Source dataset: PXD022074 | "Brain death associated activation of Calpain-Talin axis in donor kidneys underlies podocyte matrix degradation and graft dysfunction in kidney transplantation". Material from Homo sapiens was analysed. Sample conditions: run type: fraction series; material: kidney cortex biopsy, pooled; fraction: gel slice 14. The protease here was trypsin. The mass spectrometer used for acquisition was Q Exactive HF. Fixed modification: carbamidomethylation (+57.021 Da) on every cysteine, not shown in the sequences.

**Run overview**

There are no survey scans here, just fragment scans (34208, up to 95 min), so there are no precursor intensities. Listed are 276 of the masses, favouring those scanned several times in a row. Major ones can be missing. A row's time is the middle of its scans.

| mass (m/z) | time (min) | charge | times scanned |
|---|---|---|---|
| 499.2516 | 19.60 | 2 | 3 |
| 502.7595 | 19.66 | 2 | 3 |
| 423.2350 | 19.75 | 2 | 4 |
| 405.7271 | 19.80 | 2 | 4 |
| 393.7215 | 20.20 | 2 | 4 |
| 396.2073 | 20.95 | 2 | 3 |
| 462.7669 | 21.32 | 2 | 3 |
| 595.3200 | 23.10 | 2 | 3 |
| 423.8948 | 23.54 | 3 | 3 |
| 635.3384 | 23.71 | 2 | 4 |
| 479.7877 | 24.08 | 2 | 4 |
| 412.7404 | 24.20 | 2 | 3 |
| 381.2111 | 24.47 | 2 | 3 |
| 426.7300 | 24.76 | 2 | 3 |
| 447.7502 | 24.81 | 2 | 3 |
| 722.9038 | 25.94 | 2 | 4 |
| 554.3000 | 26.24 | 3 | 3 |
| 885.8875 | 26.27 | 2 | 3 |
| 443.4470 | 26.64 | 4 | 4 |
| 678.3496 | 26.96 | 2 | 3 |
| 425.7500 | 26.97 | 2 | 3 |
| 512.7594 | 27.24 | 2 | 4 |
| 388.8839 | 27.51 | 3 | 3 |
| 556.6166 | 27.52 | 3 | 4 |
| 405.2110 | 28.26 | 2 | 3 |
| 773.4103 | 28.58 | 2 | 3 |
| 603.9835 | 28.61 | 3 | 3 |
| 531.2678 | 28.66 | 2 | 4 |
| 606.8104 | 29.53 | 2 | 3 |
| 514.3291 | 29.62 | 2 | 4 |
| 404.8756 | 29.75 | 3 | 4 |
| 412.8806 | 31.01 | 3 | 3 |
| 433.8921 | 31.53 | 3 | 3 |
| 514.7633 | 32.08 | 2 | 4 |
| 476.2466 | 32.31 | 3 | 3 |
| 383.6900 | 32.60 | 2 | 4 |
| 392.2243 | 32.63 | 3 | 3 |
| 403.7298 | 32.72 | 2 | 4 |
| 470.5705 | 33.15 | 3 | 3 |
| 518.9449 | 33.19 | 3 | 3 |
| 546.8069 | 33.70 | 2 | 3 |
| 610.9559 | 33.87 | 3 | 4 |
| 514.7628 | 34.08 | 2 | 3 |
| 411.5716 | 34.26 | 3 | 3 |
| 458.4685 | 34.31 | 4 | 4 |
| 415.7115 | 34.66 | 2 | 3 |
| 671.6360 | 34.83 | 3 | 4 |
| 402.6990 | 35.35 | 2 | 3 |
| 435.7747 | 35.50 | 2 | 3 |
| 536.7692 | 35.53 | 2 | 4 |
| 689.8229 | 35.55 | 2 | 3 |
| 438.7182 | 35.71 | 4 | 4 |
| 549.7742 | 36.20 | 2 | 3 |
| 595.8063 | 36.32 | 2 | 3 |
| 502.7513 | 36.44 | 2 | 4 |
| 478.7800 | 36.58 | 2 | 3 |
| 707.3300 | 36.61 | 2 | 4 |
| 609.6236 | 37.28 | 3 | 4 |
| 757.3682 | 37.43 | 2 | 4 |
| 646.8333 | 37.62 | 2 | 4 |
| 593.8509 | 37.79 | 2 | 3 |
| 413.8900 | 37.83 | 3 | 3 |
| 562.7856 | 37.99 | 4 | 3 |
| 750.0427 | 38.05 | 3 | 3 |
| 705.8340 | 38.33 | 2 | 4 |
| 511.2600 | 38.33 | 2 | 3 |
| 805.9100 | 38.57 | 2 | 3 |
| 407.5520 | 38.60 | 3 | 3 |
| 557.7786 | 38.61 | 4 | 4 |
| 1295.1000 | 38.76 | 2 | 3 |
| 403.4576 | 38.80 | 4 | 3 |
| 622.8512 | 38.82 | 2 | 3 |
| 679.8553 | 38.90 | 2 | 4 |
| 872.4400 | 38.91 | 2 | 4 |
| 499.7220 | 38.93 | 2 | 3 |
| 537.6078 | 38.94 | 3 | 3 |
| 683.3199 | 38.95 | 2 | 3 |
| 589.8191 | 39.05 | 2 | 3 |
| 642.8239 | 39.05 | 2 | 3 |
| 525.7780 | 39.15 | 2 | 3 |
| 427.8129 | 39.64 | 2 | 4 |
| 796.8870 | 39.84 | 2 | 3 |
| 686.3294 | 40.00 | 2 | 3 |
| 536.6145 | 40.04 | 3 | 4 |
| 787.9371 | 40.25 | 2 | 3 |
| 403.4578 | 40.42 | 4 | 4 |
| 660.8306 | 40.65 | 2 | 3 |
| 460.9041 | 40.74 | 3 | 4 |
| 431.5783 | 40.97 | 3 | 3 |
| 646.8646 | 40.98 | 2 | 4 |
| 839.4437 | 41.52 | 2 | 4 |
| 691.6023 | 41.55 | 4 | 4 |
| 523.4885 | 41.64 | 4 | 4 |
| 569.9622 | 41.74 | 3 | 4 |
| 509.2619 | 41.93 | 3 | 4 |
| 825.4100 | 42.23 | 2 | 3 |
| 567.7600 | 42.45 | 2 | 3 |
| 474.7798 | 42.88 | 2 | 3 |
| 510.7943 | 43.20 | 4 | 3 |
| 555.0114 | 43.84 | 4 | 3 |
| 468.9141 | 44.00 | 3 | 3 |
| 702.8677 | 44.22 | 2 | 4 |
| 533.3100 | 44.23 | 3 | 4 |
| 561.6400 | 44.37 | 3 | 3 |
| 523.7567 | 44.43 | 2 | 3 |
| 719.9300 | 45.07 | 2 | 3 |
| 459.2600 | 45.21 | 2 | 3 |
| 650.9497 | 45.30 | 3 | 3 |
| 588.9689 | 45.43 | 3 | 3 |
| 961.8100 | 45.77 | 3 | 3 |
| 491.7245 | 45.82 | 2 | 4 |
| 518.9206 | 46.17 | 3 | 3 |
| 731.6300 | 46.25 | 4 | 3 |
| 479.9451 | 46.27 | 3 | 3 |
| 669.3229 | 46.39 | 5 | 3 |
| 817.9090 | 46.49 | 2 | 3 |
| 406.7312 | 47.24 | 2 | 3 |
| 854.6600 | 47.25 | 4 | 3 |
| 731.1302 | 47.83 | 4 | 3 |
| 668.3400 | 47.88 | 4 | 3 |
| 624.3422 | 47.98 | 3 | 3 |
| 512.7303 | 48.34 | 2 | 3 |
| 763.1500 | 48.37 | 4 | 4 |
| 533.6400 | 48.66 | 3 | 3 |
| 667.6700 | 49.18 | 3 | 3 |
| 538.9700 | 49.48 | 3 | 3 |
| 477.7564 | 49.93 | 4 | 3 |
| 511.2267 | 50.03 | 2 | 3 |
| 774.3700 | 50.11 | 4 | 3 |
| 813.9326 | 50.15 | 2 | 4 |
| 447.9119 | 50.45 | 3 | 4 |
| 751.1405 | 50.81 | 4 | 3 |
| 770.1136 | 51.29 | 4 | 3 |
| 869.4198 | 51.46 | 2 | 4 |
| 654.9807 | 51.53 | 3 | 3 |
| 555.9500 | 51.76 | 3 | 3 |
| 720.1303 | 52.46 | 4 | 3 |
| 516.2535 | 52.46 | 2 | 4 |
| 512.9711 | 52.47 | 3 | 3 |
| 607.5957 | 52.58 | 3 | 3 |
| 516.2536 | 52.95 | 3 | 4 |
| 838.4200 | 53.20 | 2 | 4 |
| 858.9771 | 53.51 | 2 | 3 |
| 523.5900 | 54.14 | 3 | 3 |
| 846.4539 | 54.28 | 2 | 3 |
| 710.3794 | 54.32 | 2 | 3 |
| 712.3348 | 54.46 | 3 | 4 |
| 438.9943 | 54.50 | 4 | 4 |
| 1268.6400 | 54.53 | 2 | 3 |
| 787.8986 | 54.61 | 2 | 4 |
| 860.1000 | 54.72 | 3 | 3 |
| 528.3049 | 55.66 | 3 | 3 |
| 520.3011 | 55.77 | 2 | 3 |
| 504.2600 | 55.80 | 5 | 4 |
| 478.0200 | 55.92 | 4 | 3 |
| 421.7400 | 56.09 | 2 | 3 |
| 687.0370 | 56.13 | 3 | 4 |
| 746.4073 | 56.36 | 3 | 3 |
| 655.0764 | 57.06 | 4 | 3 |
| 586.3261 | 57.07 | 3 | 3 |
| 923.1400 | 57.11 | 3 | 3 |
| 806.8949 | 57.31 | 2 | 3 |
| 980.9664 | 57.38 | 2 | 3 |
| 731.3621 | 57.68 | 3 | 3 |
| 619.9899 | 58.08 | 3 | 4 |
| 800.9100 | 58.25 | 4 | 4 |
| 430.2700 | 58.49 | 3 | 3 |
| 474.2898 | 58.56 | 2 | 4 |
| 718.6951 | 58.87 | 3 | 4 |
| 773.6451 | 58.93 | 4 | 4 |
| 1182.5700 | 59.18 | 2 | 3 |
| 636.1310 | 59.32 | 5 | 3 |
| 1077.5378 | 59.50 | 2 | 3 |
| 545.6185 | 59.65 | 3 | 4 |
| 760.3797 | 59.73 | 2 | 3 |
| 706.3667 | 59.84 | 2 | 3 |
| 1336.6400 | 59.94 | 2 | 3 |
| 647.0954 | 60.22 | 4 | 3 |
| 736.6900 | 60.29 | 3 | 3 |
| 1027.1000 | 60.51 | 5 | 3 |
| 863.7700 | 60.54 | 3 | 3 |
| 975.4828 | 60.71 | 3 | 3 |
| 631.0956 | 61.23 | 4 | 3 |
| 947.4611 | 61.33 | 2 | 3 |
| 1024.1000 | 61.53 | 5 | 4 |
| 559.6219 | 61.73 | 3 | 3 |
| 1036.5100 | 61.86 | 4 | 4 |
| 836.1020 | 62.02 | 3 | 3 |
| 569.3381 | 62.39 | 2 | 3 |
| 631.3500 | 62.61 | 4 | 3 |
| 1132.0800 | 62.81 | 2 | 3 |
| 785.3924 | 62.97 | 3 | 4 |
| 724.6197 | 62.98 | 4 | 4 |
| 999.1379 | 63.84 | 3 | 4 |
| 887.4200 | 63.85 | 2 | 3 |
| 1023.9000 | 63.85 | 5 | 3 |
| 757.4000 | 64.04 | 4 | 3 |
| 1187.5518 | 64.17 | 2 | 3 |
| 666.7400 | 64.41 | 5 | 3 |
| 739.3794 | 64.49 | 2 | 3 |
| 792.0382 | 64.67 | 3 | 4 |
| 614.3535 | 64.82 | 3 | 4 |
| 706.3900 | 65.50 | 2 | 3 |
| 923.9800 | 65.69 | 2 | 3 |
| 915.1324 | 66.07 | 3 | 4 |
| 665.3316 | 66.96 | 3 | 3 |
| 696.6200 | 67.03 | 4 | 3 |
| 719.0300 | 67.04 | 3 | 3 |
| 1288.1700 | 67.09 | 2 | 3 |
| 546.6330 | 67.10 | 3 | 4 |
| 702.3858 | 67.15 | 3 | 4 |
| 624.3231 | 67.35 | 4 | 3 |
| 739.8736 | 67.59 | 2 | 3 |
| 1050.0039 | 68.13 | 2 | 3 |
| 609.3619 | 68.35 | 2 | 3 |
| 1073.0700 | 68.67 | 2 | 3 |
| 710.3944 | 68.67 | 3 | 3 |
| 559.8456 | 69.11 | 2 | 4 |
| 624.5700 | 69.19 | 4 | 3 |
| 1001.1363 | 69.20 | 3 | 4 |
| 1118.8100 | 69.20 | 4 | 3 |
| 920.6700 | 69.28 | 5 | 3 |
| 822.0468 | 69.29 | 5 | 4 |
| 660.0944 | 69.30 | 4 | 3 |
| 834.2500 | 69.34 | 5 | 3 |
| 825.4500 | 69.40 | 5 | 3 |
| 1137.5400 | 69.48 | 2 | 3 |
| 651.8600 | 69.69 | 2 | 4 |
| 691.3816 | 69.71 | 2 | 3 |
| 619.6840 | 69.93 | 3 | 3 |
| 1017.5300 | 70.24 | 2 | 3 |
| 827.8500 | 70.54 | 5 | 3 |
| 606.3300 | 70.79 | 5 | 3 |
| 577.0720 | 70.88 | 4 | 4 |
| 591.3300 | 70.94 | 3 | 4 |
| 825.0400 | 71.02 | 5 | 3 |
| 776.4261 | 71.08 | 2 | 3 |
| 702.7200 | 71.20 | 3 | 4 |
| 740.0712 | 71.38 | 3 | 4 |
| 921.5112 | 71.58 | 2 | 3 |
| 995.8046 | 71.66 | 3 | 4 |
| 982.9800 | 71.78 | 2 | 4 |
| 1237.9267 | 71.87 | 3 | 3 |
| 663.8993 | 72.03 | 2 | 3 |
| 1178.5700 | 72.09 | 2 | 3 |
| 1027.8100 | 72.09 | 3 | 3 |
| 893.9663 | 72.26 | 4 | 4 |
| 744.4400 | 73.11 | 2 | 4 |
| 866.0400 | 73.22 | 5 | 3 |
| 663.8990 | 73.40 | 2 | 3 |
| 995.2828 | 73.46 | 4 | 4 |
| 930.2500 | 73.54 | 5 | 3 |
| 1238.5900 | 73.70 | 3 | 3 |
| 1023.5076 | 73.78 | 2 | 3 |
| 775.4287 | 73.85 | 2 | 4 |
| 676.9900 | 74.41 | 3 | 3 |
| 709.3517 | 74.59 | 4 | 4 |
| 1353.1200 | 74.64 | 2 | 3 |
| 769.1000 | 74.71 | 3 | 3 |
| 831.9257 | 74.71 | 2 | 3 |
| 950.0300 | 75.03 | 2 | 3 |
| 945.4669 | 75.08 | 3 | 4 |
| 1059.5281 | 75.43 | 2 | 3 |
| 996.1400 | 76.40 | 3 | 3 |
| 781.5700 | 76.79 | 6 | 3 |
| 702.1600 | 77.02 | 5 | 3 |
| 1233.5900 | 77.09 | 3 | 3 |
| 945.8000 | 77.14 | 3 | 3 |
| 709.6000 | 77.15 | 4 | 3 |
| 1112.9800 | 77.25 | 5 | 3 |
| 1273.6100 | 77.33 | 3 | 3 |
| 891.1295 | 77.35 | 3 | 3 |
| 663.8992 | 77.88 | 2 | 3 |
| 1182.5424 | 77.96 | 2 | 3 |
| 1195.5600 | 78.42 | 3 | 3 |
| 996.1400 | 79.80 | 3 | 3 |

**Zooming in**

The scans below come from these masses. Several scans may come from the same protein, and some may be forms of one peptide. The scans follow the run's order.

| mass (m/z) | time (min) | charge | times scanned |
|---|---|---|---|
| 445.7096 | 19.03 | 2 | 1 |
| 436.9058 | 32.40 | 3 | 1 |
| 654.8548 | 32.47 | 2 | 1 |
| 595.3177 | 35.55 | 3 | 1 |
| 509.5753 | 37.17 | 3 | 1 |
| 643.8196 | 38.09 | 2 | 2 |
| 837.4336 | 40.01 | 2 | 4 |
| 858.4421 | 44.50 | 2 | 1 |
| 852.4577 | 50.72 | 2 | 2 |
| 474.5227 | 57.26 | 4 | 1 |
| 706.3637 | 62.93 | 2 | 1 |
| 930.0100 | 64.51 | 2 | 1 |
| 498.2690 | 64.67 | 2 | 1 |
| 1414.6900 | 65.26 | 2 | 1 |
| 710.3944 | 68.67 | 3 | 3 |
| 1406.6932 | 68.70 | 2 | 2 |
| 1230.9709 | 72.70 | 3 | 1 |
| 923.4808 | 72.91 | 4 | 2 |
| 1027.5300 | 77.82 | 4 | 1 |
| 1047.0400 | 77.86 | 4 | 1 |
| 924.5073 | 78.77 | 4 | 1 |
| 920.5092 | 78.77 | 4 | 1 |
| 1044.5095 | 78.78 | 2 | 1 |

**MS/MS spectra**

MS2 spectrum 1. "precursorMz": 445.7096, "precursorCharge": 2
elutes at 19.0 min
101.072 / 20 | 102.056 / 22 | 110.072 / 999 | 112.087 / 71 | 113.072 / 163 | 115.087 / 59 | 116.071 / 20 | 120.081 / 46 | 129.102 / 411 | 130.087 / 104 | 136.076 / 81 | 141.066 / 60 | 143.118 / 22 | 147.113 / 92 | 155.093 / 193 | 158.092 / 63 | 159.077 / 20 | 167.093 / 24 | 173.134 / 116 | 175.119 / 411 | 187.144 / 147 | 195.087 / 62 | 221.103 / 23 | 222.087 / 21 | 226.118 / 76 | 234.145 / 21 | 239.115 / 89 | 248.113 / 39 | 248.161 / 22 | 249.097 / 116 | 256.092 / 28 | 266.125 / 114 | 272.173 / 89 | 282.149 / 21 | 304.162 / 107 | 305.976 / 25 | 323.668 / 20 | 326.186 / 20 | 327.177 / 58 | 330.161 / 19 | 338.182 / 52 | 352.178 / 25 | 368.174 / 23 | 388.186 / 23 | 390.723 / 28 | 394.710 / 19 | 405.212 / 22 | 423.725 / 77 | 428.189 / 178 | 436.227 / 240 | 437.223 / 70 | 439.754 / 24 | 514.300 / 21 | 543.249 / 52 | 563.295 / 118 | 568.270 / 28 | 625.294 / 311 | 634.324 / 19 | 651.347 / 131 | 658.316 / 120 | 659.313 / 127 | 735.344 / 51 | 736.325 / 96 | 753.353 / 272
Fragment matches: 101.072 = immonium Q | 102.056 = immonium E | 110.072 = immonium H | 112.087 = immonium R-NH3 | 136.076 = immonium Y | 158.092 = y1-NH3+ | 175.119 = y1+ | 248.113 = b2-H2O+ | 249.097 = b2-NH3+ | 266.125 = b2+ | 304.162 = y2+ | 368.174 = y6-H2O++ | 388.186 = y3-NH3+ | 405.212 = y3+ | 568.270 = y4+ | 625.294 = y5+ | 735.344 = y6-H2O+ | 736.325 = y6-NH3+ | 753.353 = y6+
Call: HQGYTER (99%)
From: Ufm1-specific protease 2 (UFSP2, Q9NUQ7)

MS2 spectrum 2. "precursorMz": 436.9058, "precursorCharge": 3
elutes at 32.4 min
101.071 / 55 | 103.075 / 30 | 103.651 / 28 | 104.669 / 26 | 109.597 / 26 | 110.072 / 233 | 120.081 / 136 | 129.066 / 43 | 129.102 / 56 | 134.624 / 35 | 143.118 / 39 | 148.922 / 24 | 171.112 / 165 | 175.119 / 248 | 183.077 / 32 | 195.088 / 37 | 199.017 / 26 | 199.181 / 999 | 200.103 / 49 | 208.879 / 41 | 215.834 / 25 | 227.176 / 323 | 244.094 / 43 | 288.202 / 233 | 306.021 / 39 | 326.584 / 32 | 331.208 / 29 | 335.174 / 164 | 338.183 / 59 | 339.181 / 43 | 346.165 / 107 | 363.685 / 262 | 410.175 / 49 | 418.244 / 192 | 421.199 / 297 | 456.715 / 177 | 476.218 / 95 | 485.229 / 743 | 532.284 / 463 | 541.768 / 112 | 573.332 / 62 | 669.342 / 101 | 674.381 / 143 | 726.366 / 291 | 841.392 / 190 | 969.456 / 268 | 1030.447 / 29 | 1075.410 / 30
Fragment matches: 101.071 = internal-GA-CO | 110.072 = immonium H | 129.066 = internal-GA | 143.118 = internal-IG-CO | 171.112 = internal-IG | 175.119 = y1+ | 195.088 = internal-GH | 199.181 = a2+ | 227.176 = b2+ | 244.094 = internal-GAD | 331.208 = y3+ | 335.174 = y6++ | 363.685 = y7++ | 418.244 = y4+ | 421.199 = y8++ | 456.715 = y9++ | 476.218 = y10-H2O++ | 485.229 = y10++ | 532.284 = y5+ | 541.768 = y11++ | 669.342 = y6+ | 726.366 = y7+ | 841.392 = y8+ | 969.456 = y10+
Call: LLIGADGHNSGVR (99%)
From: Ubiquinone biosynthesis monooxygenase COQ6, mitochondrial (COQ6, Q9Y2Z9)

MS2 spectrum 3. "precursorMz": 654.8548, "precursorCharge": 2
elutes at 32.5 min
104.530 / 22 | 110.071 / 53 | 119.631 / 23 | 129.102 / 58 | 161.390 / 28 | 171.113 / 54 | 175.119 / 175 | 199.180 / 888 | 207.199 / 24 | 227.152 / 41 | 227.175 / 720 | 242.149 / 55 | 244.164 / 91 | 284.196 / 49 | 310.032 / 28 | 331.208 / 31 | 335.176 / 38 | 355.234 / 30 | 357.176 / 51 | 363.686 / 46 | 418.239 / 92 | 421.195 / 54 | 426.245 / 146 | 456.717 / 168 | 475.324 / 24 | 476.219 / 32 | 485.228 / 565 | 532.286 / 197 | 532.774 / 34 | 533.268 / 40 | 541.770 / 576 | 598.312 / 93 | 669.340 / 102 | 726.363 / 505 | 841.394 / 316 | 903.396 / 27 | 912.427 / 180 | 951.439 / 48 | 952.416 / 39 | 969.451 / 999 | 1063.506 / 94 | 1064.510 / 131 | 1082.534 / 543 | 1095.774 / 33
The same neutral mass as scan 2, in a different charge state and at about the same time. Recurring here: scan 2's y7+, y7++, y8+, y8++, y9++, y10+, y10++ and y11++.
Fragment matches: 110.071 = immonium H | 171.113 = internal-IG | 175.119 = y1+ | 199.180 = a2+ | 227.175 = b2+ | 242.149 = internal-IGA | 284.196 = internal-LIG | 331.208 = y3+ | 335.176 = y6++ | 355.234 = internal-LIGA | 357.176 = internal-IGAD | 363.686 = y7++ | 418.239 = y4+ | 421.195 = y8++ | 456.717 = y9++ | 476.219 = y10-H2O++ | 485.228 = y10++ | 532.286 = y5+ | 541.770 = y11++ | 598.312 = y12++ | 669.340 = y6+ | 726.363 = y7+ | 841.394 = y8+ | 912.427 = y9+ | 951.439 = y10-H2O+ | 952.416 = y10-NH3+ | 969.451 = y10+ | 1082.534 = y11+
Call: LLIGADGHNSGVR (99%)
From: Ubiquinone biosynthesis monooxygenase COQ6, mitochondrial (COQ6, Q9Y2Z9)

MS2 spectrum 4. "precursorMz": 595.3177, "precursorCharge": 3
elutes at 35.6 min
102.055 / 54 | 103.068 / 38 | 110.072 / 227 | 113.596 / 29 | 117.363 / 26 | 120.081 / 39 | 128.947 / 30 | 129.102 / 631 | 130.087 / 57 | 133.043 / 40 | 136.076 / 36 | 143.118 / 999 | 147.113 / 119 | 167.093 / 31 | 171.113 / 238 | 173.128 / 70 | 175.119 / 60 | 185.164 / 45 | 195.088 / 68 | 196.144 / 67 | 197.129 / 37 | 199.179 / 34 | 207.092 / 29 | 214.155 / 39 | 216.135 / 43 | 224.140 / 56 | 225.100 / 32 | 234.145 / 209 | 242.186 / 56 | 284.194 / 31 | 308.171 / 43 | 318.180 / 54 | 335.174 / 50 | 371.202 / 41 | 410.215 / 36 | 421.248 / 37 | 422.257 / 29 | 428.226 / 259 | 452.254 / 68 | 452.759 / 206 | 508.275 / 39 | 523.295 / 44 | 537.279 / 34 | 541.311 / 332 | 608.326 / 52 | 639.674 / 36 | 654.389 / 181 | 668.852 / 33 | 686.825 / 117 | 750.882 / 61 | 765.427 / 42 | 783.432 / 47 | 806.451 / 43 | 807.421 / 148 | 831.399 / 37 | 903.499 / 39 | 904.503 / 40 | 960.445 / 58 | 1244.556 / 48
Fragment matches: 102.055 = immonium E | 110.072 = immonium H | 129.102 = y1-H2O+ | 130.087 = y1-NH3+ | 133.043 = immonium C(cam) | 143.118 = a2+ | 147.113 = y1+ | 167.093 = internal-GH-CO | 171.113 = b2+ | 195.088 = internal-GH | 216.135 = y2-H2O+ | 225.100 = internal-HS | 234.145 = y2+ | 242.186 = internal-LK | 284.194 = b3+ | 308.171 = internal-LGH | 371.202 = y3+ | 410.215 = y4-H2O+ | 421.248 = b8++ | 428.226 = y4+ | 523.295 = y5-H2O+ | 541.311 = y5+ | 654.389 = y6+ | 686.825 = y12++ | 750.882 = y13++ | 765.427 = y7-H2O+ | 783.432 = y7+ | 807.421 = y14++ | 1244.556 = y11+
Call: GILKKGDECELLGHSK (99%)
From: Elongation factor Tu, mitochondrial (TUFM, P49411)

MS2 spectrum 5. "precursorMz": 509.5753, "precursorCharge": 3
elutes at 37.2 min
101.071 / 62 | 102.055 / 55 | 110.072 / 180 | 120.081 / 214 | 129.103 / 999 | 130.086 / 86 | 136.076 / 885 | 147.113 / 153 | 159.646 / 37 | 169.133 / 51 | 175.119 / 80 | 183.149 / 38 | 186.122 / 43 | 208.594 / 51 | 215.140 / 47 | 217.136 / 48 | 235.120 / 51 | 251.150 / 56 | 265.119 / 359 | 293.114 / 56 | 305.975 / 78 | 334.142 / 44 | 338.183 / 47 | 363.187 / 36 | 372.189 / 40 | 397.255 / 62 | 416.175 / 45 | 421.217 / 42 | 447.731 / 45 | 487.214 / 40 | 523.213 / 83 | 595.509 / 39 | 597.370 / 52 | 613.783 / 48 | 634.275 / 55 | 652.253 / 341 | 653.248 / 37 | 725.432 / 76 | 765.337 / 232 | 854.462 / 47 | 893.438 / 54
Fragment matches: 102.055 = immonium E | 120.081 = immonium F | 175.119 = y1+ | 208.594 = b4++ | 334.142 = internal-DAF | 363.187 = y3+ | 372.189 = internal-GKDA | 416.175 = b4+ | 487.214 = b5+ | 523.213 = y4+ | 613.783 = y10++ | 634.275 = b6+ | 652.253 = y5+ | 765.337 = y6+ | 893.438 = y7+
Call: DGKDAFKIECMGR (99%)
From: Filamin-binding LIM protein 1 (FBLIM1, Q8WUP2)

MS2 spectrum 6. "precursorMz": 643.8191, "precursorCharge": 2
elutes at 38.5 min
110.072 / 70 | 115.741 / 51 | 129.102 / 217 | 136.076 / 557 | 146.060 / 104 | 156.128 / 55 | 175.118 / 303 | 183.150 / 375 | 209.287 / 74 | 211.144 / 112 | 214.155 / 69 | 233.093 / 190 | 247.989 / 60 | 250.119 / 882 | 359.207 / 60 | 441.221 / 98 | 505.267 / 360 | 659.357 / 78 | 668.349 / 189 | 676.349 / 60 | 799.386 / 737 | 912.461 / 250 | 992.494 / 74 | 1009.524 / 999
Fragment matches: 110.072 = immonium H | 136.076 = immonium Y | 175.118 = y1+ | 183.150 = internal-PI-CO | 211.144 = internal-PI | 250.119 = a2+ | 441.221 = y3+ | 505.267 = y8++ | 668.349 = y5+ | 799.386 = y6+ | 912.461 = y7+ | 992.494 = y8-NH3+ | 1009.524 = y8+
Call: NYPIMNLHER (99%)
From: Ethanolamine-phosphate cytidylyltransferase (PCYT2, Q99447)

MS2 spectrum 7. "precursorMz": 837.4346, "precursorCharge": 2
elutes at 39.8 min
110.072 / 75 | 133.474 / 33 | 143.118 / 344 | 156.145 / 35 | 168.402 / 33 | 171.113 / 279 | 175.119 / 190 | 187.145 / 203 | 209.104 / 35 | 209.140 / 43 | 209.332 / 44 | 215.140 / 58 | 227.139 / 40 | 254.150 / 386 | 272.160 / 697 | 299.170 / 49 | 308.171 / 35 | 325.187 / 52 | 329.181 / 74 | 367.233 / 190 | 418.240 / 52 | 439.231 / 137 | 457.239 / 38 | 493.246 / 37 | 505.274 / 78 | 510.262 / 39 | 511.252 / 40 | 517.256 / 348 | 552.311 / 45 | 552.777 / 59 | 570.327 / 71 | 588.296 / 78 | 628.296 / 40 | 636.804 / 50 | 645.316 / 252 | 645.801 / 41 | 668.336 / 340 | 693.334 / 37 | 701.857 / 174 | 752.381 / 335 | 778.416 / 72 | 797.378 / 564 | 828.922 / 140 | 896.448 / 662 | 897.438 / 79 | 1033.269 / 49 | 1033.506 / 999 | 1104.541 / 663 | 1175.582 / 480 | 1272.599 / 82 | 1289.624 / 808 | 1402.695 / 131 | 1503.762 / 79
Fragment matches: 110.072 = immonium H | 143.118 = a2+ | 171.113 = b2+ | 175.119 = y1+ | 187.145 = internal-IT-CO | 209.104 = internal-AH | 215.140 = internal-IT | 254.150 = b3-H2O+ | 272.160 = b3+ | 299.170 = internal-INA | 308.171 = internal-AHV | 329.181 = internal-TIN | 367.233 = b4-H2O+ | 418.240 = y4+ | 505.274 = y5+ | 517.256 = y9++ | 552.311 = b6-H2O+ | 552.777 = y10++ | 570.327 = b6+ | 588.296 = y11++ | 636.804 = y12-NH3++ | 645.316 = y12++ | 668.336 = y6+ | 701.857 = y13++ | 752.381 = y14++ | 778.416 = b8+ | 797.378 = y7+ | 828.922 = precursor-NH3++ | 896.448 = y8+ | 1033.506 = y9+ | 1104.541 = y10+ | 1175.582 = y11+ | 1272.599 = y12-NH3+ | 1289.624 = y12+ | 1402.695 = y13+ | 1503.762 = y14+
Call: GITINAAHVEYSTAAR (99%)
From: Elongation factor Tu, mitochondrial (TUFM, P49411)

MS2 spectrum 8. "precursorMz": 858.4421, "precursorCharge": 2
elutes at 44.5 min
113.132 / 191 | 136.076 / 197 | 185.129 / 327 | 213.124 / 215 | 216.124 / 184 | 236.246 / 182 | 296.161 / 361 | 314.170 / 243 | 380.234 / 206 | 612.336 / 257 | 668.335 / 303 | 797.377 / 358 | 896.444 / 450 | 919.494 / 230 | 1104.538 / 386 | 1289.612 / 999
Fragment matches: 136.076 = immonium Y | 185.129 = a2+ | 213.124 = b2+ | 296.161 = b3-H2O+ | 314.170 = b3+ | 612.336 = b6+ | 668.335 = y6+ | 797.377 = y7+ | 896.444 = y8+ | 919.494 = b9+ | 1104.538 = y10+ | 1289.612 = y12+
Call: [+42.0106]-GITINAAHVEYSTAAR (40%)
From: Elongation factor Tu, mitochondrial (TUFM, P49411), if the peptide is right

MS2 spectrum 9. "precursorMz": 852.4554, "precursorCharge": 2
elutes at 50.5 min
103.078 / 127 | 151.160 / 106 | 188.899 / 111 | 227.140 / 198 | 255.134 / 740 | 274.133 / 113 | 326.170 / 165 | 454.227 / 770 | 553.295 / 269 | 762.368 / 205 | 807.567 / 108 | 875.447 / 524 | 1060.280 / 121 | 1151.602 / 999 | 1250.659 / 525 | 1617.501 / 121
Fragment matches: 227.140 = a2+ | 255.134 = b2+ | 326.170 = b3+ | 454.227 = b4+ | 553.295 = b5+ | 762.368 = y7+ | 875.447 = y8+ | 1151.602 = y10+ | 1250.659 = y11+
Call: [+26.0157]-VEAQVYILSKEEGGR (40%)
From: Elongation factor Tu, mitochondrial (TUFM, P49411), if the peptide is right

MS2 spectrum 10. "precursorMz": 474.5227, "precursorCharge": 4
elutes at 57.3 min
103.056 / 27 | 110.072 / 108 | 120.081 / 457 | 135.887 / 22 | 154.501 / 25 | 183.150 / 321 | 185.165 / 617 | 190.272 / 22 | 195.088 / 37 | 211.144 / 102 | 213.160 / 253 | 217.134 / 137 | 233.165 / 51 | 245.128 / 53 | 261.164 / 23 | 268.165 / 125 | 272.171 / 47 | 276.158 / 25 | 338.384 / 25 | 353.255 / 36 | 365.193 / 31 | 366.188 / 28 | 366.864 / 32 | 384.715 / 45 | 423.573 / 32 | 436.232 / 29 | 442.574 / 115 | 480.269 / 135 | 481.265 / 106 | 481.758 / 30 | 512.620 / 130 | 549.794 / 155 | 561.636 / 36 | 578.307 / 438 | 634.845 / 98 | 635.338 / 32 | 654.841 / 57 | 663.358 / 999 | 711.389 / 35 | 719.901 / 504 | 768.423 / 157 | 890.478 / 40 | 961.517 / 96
Fragment matches: 110.072 = immonium H | 120.081 = immonium F | 183.150 = internal-PL-CO | 185.165 = a2+ | 195.088 = internal-GH | 211.144 = internal-PL | 213.160 = b2+ | 217.134 = internal-FP-CO | 245.128 = internal-FP | 268.165 = internal-PLG | 272.171 = y2+ | 365.193 = internal-GLGH | 366.864 = y9+++ | 384.715 = y14++++ | 423.573 = y11+++ | 442.574 = y12+++ | 480.269 = y13+++ | 481.265 = y8++ | 512.620 = y14+++ | 549.794 = y9++ | 561.636 = y15+++ | 578.307 = y10++ | 634.845 = y11++ | 654.841 = y12-NH3++ | 663.358 = y12++ | 711.389 = y13-NH3++ | 719.901 = y13++ | 768.423 = y14++ | 890.478 = y7+ | 961.517 = y8+
Call: VLFPLGLGHAAEYVRPR (99%)
From: Ubiquinone biosynthesis monooxygenase COQ6, mitochondrial (COQ6, Q9Y2Z9)

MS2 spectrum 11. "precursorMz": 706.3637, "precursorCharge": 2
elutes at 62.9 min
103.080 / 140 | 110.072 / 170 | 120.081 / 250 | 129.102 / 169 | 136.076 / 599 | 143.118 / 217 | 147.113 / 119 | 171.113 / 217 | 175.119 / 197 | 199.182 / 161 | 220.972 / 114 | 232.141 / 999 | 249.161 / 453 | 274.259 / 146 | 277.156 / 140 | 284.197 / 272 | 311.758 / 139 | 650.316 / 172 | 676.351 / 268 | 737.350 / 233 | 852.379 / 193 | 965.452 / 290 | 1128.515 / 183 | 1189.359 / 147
Fragment matches: 120.081 = immonium F | 136.076 = immonium Y | 143.118 = a2+ | 171.113 = b2+ | 175.119 = y1+ | 232.141 = y2+ | 249.161 = internal-LY-CO | 277.156 = internal-LY | 284.197 = b3+ | 650.316 = y6+ | 737.350 = y7+ | 852.379 = y8+ | 965.452 = y9+ | 1128.515 = y10+
Call: GILYIDSVGFN[+0.9840]GR (98%)
From: Pantothenate kinase 2, mitochondrial (PANK2, Q9BZ23)

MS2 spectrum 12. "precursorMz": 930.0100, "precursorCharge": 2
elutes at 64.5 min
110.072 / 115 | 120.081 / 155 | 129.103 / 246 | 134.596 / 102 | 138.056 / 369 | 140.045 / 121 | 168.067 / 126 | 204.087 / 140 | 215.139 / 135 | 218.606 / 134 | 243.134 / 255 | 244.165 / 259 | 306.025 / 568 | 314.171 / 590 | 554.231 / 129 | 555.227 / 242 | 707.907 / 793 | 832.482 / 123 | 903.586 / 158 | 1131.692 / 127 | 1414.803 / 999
Fragment matches: 120.081 = immonium F | 215.139 = a2+ | 243.134 = b2+ | 314.171 = b3+ | 707.907 = y12++ | 903.586 = y7+ | 1131.692 = y9+ | 1414.803 = y12+
Call: ELAMPGEDLKFNLILR (90%)
From: Elongation factor Tu, mitochondrial (TUFM, P49411)

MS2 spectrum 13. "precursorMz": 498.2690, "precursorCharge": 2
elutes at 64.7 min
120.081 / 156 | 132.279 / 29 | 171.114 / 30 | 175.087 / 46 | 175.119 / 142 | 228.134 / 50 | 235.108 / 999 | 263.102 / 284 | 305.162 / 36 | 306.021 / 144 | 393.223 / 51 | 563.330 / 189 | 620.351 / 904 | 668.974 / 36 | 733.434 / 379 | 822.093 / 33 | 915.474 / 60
Fragment matches: 120.081 = immonium F | 171.114 = internal-LG | 175.119 = y1+ | 228.134 = internal-LGG | 235.108 = a2+ | 263.102 = b2+ | 305.162 = y2-NH3+ | 393.223 = y3+ | 563.330 = y5+ | 620.351 = y6+ | 733.434 = y7+
Call: DFLGGLAFR (99%)
From: Phenylalanine-4-hydroxylase (PAH, P00439)

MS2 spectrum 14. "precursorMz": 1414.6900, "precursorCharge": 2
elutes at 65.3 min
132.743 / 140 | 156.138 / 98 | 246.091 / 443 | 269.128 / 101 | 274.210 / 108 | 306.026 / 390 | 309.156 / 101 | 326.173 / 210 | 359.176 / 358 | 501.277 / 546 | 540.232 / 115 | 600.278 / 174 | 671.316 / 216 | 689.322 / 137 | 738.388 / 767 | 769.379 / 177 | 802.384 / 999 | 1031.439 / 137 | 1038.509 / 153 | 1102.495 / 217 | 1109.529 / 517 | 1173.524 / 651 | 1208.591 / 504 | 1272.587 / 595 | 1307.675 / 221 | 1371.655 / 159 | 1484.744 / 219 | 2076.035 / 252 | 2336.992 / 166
Fragment matches: 246.091 = b2+ | 359.176 = b3+ | 501.277 = y4+ | 600.278 = b6-H2O+ | 671.316 = b7-H2O+ | 689.322 = b7+ | 738.388 = y7-CH4SO+ | 802.384 = y7+ | 1031.439 = y9+ | 1102.495 = y10+ | 1109.529 = y11-CH4SO+ | 1173.524 = y11+ | 1208.591 = y12-CH4SO+ | 1272.587 = y12+ | 1371.655 = y13+ | 1484.744 = y14+ | 2076.035 = y20-CH4SO+
Call: NMITGTAPLDGCILVVAANDGPM[+15.9949]PQTR (90%)
From: Elongation factor Tu, mitochondrial (TUFM, P49411)

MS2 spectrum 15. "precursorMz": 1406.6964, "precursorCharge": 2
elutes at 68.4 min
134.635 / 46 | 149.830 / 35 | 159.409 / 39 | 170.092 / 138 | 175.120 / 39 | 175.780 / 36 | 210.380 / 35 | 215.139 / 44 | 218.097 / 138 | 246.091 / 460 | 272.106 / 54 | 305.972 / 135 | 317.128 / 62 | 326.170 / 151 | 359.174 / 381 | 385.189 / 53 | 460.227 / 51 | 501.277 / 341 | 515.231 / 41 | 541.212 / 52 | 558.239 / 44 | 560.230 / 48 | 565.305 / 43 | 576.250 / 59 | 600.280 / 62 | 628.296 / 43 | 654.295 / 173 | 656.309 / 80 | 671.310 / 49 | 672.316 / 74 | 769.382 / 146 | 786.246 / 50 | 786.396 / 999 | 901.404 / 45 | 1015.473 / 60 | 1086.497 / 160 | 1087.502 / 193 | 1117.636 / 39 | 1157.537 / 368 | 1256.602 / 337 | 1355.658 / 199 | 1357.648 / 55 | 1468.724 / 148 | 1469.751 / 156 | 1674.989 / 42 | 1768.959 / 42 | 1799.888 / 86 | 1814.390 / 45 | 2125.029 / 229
Compared with scan 14, the neutral mass is about 15.99 Da lighter. Recurring here: scan 14's b2+, b3+ and y4+. Moved by the same mass: that scan's y9+ to 1015.473, y10+ to 1086.497, y11+ to 1157.537, y12+ to 1256.602, y13+ to 1355.658.
Fragment matches: 175.120 = y1+ | 215.139 = internal-IT | 218.097 = a2+ | 246.091 = b2+ | 326.170 = internal-PLD | 359.174 = b3+ | 460.227 = b4+ | 501.277 = y4+ | 600.280 = b6-H2O+ | 656.309 = internal-PLDGCI | 671.310 = b7-H2O+ | 786.396 = b8+ | 901.404 = y8+ | 1015.473 = y9+ | 1086.497 = y10+ | 1087.502 = y10+ M+1 | 1157.537 = y11+ | 1256.602 = y12+ | 1355.658 = y13+
Call: NMITGTAPLDGCILVVAANDGPMPQTR (90%)
From: Elongation factor Tu, mitochondrial (TUFM, P49411)

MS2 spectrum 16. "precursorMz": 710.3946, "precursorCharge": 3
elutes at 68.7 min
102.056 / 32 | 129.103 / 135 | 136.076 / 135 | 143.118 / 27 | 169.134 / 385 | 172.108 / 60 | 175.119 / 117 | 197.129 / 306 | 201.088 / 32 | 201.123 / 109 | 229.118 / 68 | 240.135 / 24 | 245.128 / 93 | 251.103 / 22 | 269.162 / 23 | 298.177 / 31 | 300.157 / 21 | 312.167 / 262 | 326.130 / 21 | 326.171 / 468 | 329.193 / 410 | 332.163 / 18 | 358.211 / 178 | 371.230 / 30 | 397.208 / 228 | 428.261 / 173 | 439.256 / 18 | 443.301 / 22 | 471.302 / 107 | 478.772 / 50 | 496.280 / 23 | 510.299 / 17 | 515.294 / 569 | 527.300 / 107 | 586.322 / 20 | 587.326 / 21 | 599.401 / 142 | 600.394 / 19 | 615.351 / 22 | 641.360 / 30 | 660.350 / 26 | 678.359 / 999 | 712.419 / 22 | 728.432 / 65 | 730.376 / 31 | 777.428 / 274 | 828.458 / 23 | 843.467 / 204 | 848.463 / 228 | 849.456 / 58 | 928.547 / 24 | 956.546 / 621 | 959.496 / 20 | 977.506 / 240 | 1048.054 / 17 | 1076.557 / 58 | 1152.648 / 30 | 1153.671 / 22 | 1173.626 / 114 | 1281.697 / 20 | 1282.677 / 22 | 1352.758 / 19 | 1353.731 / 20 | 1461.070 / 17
Fragment matches: 102.056 = immonium E | 136.076 = immonium Y | 169.134 = internal-PV-CO | 175.119 = y1+ | 197.129 = internal-PV | 201.088 = internal-EA | 201.123 = a2+ | 229.118 = b2+ | 245.128 = internal-PF | 251.103 = internal-YS | 300.157 = internal-VEA | 312.167 = y3-NH3+ | 326.171 = internal-PVE | 329.193 = y3+ | 358.211 = internal-PFL | 371.230 = internal-LEK | 397.208 = internal-PVEA | 428.261 = y4+ | 439.256 = internal-LPVE | 478.772 = b8++ | 496.280 = internal-PVEAV | 515.294 = y5+ | 527.300 = b9++ | 587.326 = y11++ | 641.360 = b11++ | 660.350 = y6-H2O+ | 678.359 = y6+ | 730.376 = b6+ | 777.428 = y7+ | 843.467 = b7+ | 848.463 = y8+ | 928.547 = a8+ | 956.546 = b8+ | 959.496 = y9-H2O+ | 977.506 = y9+ | 1173.626 = y11+ | 1281.697 = b11+ | 1352.758 = b12+
Call: DLEKPFLLPVEAVYSVPGR (99%)
From: Elongation factor Tu, mitochondrial (TUFM, P49411)

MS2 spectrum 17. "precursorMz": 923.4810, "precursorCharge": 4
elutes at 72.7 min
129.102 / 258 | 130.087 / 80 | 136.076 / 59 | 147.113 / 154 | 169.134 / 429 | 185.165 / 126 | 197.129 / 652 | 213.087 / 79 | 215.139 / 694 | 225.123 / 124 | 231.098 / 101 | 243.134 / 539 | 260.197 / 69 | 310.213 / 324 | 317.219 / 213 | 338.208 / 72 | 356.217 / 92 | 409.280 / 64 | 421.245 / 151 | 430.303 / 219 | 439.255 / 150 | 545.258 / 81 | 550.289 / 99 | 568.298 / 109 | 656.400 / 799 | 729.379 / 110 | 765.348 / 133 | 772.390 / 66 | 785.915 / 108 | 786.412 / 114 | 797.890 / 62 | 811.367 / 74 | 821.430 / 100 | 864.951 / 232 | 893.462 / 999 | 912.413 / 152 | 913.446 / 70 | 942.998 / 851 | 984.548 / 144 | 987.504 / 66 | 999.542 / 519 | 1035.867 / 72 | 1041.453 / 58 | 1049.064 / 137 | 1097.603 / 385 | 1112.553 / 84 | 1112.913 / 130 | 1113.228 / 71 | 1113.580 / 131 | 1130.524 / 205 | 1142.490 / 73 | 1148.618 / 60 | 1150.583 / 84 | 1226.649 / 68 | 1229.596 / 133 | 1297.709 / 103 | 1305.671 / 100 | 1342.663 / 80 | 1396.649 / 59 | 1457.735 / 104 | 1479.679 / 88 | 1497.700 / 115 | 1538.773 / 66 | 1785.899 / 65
Fragment matches: 129.102 = y1-H2O+ | 130.087 = y1-NH3+ | 136.076 = immonium Y | 147.113 = y1+ | 169.134 = internal-PV-CO | 197.129 = internal-PV | 213.087 = internal-DP | 215.139 = a2+ | 225.123 = b2-H2O+ | 231.098 = internal-TE | 243.134 = b2+ | 260.197 = y2+ | 310.213 = internal-PVI | 317.219 = y3+ | 338.208 = b3-H2O+ | 356.217 = b3+ | 409.280 = internal-PVIV | 430.303 = y4+ | 439.255 = b4-H2O+ | 568.298 = b5-H2O+ | 656.400 = y6+ | 729.379 = y13++ | 772.390 = b7-H2O+ | 785.915 = y14++ | 786.412 = y14++ M+1 | 797.890 = b14++ | 821.430 = y15++ | 864.951 = y16++ | 893.462 = y17++ | 942.998 = y18++ | 984.548 = y9+ | 999.542 = y19++ | 1035.867 = y29+++ | 1049.064 = y20++ | 1097.603 = y21++ | 1112.553 = y31+++ | 1113.580 = y10+ | 1297.709 = y12+ | 1305.671 = y25++ | 1396.649 = b12+ | 1457.735 = y13+ | 1479.679 = b13-H2O+ | 1497.700 = b13+ | 1785.899 = y17+
Call: ELLTEFGYKGEETPVIVGSALCALEGRDPELGLK (99%)
From: Elongation factor Tu, mitochondrial (TUFM, P49411)

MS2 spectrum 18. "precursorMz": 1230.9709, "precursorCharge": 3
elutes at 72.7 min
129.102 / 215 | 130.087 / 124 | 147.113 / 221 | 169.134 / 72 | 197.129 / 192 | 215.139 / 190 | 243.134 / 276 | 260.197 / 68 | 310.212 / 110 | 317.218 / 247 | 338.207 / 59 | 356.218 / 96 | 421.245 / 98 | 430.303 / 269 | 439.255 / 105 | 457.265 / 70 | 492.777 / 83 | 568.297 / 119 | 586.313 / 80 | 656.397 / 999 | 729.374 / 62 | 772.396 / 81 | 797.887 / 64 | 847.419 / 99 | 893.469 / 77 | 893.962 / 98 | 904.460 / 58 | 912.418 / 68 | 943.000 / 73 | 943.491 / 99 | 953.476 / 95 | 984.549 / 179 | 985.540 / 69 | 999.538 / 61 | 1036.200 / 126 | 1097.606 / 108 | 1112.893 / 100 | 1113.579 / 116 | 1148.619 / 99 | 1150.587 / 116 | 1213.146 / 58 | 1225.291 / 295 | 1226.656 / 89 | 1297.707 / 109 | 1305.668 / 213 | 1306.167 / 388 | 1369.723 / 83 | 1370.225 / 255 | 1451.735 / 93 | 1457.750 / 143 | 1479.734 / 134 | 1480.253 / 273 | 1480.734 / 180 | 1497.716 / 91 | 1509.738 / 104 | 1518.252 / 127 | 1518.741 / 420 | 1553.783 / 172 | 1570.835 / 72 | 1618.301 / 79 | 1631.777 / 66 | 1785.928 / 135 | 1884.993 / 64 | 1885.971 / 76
Same neutral mass as scan 17, in a different charge state and at about the same time. The peaks in common include that scan's y13+, y13++, y17+, y17++, y18++, y19++, y21++ and y25++.
Fragment matches: 129.102 = y1-H2O+ | 130.087 = y1-NH3+ | 147.113 = y1+ | 169.134 = internal-PV-CO | 197.129 = internal-PV | 215.139 = a2+ | 243.134 = b2+ | 260.197 = y2+ | 310.212 = internal-PVI | 317.218 = y3+ | 338.207 = b3-H2O+ | 356.218 = b3+ | 430.303 = y4+ | 439.255 = b4-H2O+ | 457.265 = b4+ | 492.777 = y9++ | 568.297 = b5-H2O+ | 586.313 = b5+ | 656.397 = y6+ | 729.374 = y13++ | 772.396 = b7-H2O+ | 797.887 = b14++ | 847.419 = b15++ | 893.469 = y17++ | 943.000 = y18++ | 984.549 = y9+ | 999.538 = y19++ | 1097.606 = y21++ | 1113.579 = y10+ | 1225.291 = precursor-NH3+++ | 1297.707 = y12+ | 1305.668 = y25++ | 1306.167 = y25++ M+1 | 1369.723 = y26++ | 1370.225 = y26++ M+1 | 1451.735 = b27-H2O++ | 1457.750 = y13+ | 1497.716 = b13+ | 1509.738 = b28-NH3++ | 1518.252 = b28++ | 1518.741 = b28++ M+1 | 1553.783 = y14-NH3+ | 1570.835 = y14+ | 1785.928 = y17+ | 1884.993 = y18+
Call: ELLTEFGYKGEETPVIVGSALCALEGRDPELGLK (99%)
From: Elongation factor Tu, mitochondrial (TUFM, P49411)

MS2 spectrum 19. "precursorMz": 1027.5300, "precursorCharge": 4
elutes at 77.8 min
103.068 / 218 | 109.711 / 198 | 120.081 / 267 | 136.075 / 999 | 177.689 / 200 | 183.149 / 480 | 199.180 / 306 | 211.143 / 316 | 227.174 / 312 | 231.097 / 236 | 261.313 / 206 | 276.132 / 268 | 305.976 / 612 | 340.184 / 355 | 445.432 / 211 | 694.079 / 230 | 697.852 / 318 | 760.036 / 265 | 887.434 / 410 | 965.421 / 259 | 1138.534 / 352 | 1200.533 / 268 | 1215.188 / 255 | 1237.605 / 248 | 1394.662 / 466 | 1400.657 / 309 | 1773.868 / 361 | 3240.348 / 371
Fragment matches: 120.081 = immonium F | 136.075 = immonium Y | 199.180 = a2+ | 227.174 = b2+ | 340.184 = internal-PLE | 887.434 = y15++ | 1138.534 = y10+ | 1237.605 = y11+ | 1400.657 = y12+ | 1773.868 = y15+
Call: LLPLELEKTAIQNYTVTEFQPLYYVAESFNDAKEK as its M+2 isotope (30%) / LLPLELEKTAIQN[+0.9840]YTVTEFQPLYYVAESFNDAKEK as its M+1 isotope (20%) / LLPLELEKTAIQ[+0.9840]NYTVTEFQPLYYVAESFNDAKEK as its M+1 isotope (5%)
Either deamidation, or the instrument picked a heavier isotope.
From: Phenylalanine-4-hydroxylase (PAH, P00439), if the peptide is right

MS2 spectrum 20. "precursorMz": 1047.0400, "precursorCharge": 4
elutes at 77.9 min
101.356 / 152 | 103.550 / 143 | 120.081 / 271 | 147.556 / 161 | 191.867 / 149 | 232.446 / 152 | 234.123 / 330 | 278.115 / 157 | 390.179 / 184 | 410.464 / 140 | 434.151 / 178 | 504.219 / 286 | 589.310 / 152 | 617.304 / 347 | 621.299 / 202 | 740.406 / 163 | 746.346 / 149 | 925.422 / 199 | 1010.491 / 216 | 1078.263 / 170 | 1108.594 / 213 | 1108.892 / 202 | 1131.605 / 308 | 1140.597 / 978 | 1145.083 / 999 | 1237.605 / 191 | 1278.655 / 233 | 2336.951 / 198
Fragment matches: 120.081 = immonium F | 234.123 = a2+ | 390.179 = b3+ | 504.219 = b4+ | 589.310 = a5+ | 617.304 = b5+ | 621.299 = y6+ | 1010.491 = y9+ | 1140.597 = y32+++ | 1145.083 = y21++ | 1237.605 = y11+
Call: NFQNIFPPSATLHLSNIPPSVTVDDLKNLFIEAGCSVK as its M+2 isotope (30%) / NFQNIFPPSATLHLSN[+0.9840]IPPSVTVDDLKNLFIEAGCSVK as its M+1 isotope (30%)
Either deamidation, or the instrument picked a heavier isotope.
From: Polypyrimidine tract-binding protein 3 (PTBP3, O95758), if the peptide is right

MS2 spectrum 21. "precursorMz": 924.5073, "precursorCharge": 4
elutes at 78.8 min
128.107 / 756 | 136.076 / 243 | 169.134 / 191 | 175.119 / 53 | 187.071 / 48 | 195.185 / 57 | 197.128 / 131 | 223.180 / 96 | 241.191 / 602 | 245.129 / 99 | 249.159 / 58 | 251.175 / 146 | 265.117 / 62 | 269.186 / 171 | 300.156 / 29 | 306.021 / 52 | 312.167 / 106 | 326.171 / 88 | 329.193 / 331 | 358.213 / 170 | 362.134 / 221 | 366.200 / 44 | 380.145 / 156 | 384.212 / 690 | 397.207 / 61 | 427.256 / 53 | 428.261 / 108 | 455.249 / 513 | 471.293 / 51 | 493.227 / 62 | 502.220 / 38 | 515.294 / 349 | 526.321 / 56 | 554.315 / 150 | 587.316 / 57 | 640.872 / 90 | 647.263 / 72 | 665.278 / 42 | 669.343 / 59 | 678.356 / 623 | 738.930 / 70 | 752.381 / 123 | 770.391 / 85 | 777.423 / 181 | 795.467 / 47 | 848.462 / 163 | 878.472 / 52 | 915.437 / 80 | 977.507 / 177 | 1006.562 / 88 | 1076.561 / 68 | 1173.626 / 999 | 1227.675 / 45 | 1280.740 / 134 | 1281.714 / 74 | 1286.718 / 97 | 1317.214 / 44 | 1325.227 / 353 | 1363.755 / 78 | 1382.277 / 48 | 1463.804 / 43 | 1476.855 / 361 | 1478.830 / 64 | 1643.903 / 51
Compared with scan 16, this peptide measures about 1565.84 Da heavier. Recurring here: that scan's y4+, y5+, y6+, y7+, y8+, y9+, y11+ and y11++.
Fragment matches: 128.107 = a1+ | 136.076 = immonium Y | 169.134 = internal-PV-CO | 175.119 = y1+ | 187.071 = internal-DA | 197.128 = internal-PV | 241.191 = a2+ | 245.129 = internal-PF | 251.175 = b2-H2O+ | 265.117 = internal-TY | 269.186 = b2+ | 300.156 = internal-LDA | 312.167 = y3-NH3+ | 326.171 = internal-PVE | 329.193 = y3+ | 358.213 = internal-PFL | 362.134 = internal-DTY-H2O | 366.200 = b3-H2O+ | 380.145 = internal-DTY | 384.212 = b3+ | 397.207 = internal-PVEA | 427.256 = a4+ | 428.261 = y4+ | 455.249 = b4+ | 471.293 = internal-PFLL | 493.227 = internal-DTYI | 515.294 = y5+ | 526.321 = a5+ | 554.315 = b5+ | 587.316 = y11++ | 669.343 = b6+ | 678.356 = y6+ | 752.381 = b7-H2O+ | 770.391 = b7+ | 777.423 = y7+ | 848.462 = y8+ | 915.437 = b8-H2O+ | 977.507 = y9+ | 1006.562 = b27+++ | 1173.626 = y11+ | 1286.718 = y12+ | 1643.903 = y15+
Call: [+42.0106]-LLDAVDTYIPVPARDLEKPFLLPVEAVYSVPGR (90%)
From: Elongation factor Tu, mitochondrial (TUFM, P49411)

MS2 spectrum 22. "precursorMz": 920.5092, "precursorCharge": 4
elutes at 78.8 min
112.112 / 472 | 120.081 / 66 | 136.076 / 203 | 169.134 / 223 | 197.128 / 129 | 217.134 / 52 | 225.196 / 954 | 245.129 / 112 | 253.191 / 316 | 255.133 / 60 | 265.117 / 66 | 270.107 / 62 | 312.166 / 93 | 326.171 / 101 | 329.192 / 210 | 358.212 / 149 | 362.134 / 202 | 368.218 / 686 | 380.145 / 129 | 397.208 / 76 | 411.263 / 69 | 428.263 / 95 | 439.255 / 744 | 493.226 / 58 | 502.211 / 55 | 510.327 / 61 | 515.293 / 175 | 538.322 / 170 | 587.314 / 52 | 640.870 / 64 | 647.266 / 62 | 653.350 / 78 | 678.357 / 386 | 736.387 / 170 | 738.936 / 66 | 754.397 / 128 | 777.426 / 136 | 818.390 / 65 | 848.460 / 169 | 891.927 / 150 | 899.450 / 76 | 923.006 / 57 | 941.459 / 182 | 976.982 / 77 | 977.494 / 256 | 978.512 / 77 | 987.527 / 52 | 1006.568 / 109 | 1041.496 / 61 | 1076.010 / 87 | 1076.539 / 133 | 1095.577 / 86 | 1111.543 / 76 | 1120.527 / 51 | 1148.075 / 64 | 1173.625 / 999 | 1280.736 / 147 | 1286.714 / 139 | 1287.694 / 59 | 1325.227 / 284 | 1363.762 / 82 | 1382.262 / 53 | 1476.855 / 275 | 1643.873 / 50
Compared with scan 21, this peptide measures about 15.99 Da lighter. Shared peaks include scan 21's y4+, y5+, y6+, y7+, y8+, y11+, y11++ and y12+. Shifted by that mass: scan 21's b2+ to 253.191, b3+ to 368.218, b4+ to 439.255, b5+ to 538.322, b6+ to 653.350.
Fragment matches: 112.112 = a1+ | 120.081 = immonium F | 136.076 = immonium Y | 169.134 = internal-PV-CO | 197.128 = internal-PV | 217.134 = internal-PF-CO | 225.196 = a2+ | 245.129 = internal-PF | 253.191 = b2+ | 265.117 = internal-TY | 312.166 = y3-NH3+ | 326.171 = internal-PVE | 329.192 = y3+ | 358.212 = internal-PFL | 362.134 = internal-DTY-H2O | 368.218 = b3+ | 380.145 = internal-DTY | 397.208 = internal-PVEA | 411.263 = a4+ | 428.263 = y4+ | 439.255 = b4+ | 493.226 = internal-DTYI | 510.327 = a5+ | 515.293 = y5+ | 538.322 = b5+ | 587.314 = y11++ | 653.350 = b6+ | 678.357 = y6+ | 736.387 = b7-H2O+ | 754.397 = b7+ | 777.426 = y7+ | 848.460 = y8+ | 899.450 = b8-H2O+ | 1173.625 = y11+ | 1286.714 = y12+
Call: [+26.0157]-LLDAVDTYIPVPARDLEKPFLLPVEAVYSVPGR (90%)
From: Elongation factor Tu, mitochondrial (TUFM, P49411)

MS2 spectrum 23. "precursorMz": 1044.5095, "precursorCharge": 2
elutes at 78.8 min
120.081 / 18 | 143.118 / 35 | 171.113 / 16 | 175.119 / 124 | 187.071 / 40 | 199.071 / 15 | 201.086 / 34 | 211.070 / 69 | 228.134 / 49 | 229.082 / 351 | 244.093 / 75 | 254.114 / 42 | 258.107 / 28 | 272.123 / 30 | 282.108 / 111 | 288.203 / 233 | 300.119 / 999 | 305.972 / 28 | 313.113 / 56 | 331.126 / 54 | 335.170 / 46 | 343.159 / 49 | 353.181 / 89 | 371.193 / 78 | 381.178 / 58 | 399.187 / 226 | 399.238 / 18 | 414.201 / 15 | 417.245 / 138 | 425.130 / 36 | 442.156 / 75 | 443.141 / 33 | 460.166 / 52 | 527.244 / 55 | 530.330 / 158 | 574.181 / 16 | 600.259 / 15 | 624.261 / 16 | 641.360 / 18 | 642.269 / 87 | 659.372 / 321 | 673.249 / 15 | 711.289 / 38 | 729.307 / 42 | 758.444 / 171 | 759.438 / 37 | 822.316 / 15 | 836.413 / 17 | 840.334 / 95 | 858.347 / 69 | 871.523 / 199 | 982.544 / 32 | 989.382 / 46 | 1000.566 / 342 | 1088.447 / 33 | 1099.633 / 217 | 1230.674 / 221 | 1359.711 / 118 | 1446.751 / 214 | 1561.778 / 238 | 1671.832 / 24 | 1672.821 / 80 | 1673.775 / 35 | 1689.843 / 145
Fragment matches: 143.118 = internal-AV-CO | 171.113 = internal-AV | 175.119 = y1+ | 187.071 = internal-DA | 201.086 = a2+ | 211.070 = b2-H2O+ | 228.134 = internal-VQ | 229.082 = b2+ | 244.093 = internal-QD | 272.123 = a3+ | 282.108 = b3-H2O+ | 288.203 = y2+ | 300.119 = b3+ | 313.113 = internal-QDS-H2O | 331.126 = internal-QDS | 343.159 = internal-VQD | 371.193 = a4+ | 381.178 = b4-H2O+ | 399.187 = b4+ | 399.238 = y3-H2O+ | 414.201 = internal-DAVQ | 417.245 = y3+ | 460.166 = internal-QDSE | 527.244 = b5+ | 530.330 = y4+ | 624.261 = b6-H2O+ | 641.360 = y5-H2O+ | 642.269 = b6+ | 659.372 = y5+ | 711.289 = b7-H2O+ | 729.307 = b7+ | 758.444 = y6+ | 836.413 = y14-H2O++ | 840.334 = b8-H2O+ | 858.347 = b8+ | 871.523 = y7+ | 989.382 = b9+ | 1000.566 = y8+ | 1088.447 = b10+ | 1099.633 = y9+ | 1230.674 = y10+ | 1359.711 = y11+ | 1446.751 = y12+ | 1561.778 = y13+ | 1671.832 = y14-H2O+ | 1672.821 = y14-NH3+ | 1689.843 = y14+
Call: [+42.0106]-ADAVQDSEMVELVELEIR (80%)
From: Elongation factor Tu, mitochondrial (TUFM, P49411), if the peptide is right

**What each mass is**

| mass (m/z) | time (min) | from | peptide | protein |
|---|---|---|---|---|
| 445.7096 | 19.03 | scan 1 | HQGYTER | UFSP2 |
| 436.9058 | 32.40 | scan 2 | LLIGADGHNSGVR | COQ6 |
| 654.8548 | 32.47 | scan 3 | LLIGADGHNSGVR | COQ6 |
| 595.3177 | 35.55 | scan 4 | GILKKGDECELLGHSK | TUFM |
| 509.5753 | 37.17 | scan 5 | DGKDAFKIECMGR | FBLIM1 |
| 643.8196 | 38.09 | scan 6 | NYPIMNLHER | PCYT2 |
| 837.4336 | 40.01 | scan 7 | GITINAAHVEYSTAAR | TUFM |
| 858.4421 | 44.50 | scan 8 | [+42.0106]-GITINAAHVEYSTAAR (only a guess) | TUFM, if the peptide is right |
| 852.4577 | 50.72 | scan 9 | [+26.0157]-VEAQVYILSKEEGGR (only a guess) | TUFM, if the peptide is right |
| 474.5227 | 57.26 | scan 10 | VLFPLGLGHAAEYVRPR | COQ6 |
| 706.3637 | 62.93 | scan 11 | GILYIDSVGFN[+0.9840]GR | PANK2 |
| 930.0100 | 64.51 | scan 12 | ELAMPGEDLKFNLILR | TUFM |
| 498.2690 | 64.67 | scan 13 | DFLGGLAFR | PAH |
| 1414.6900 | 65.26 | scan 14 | NMITGTAPLDGCILVVAANDGPM[+15.9949]PQTR | TUFM |
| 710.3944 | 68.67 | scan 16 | DLEKPFLLPVEAVYSVPGR | TUFM |
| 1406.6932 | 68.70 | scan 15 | NMITGTAPLDGCILVVAANDGPMPQTR | TUFM |
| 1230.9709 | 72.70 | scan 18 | ELLTEFGYKGEETPVIVGSALCALEGRDPELGLK | TUFM |
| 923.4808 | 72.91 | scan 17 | ELLTEFGYKGEETPVIVGSALCALEGRDPELGLK | TUFM |
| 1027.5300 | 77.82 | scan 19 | LLPLELEKTAIQNYTVTEFQPLYYVAESFNDAKEK as its M+2 isotope (only a guess) | PAH, if the peptide is right |
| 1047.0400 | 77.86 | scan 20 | NFQNIFPPSATLHLSNIPPSVTVDDLKNLFIEAGCSVK as its M+2 isotope (only a guess) | PTBP3, if the peptide is right |
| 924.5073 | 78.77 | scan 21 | [+42.0106]-LLDAVDTYIPVPARDLEKPFLLPVEAVYSVPGR | TUFM |
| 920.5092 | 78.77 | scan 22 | [+26.0157]-LLDAVDTYIPVPARDLEKPFLLPVEAVYSVPGR | TUFM |
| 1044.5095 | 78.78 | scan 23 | [+42.0106]-ADAVQDSEMVELVELEIR (uncertain) | TUFM, if the peptide is right |

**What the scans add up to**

- Scans 2, 3 and 10: 2 peptides of Ubiquinone biosynthesis monooxygenase COQ6, mitochondrial (COQ6, Q9Y2Z9). These scans cover residues 203-215 and 344-360 of its 468 residues.
- Scans 4, 7, 12, 14, 15, 16, 17, 18, 21 and 22: 7 peptides of Elongation factor Tu, mitochondrial (TUFM, P49411). These scans cover residues 108-123, 139-165, 204-237, 242-274, 285-300 and 399-414 of its 455 residues. Scans 8, 9 and 23 may belong here too.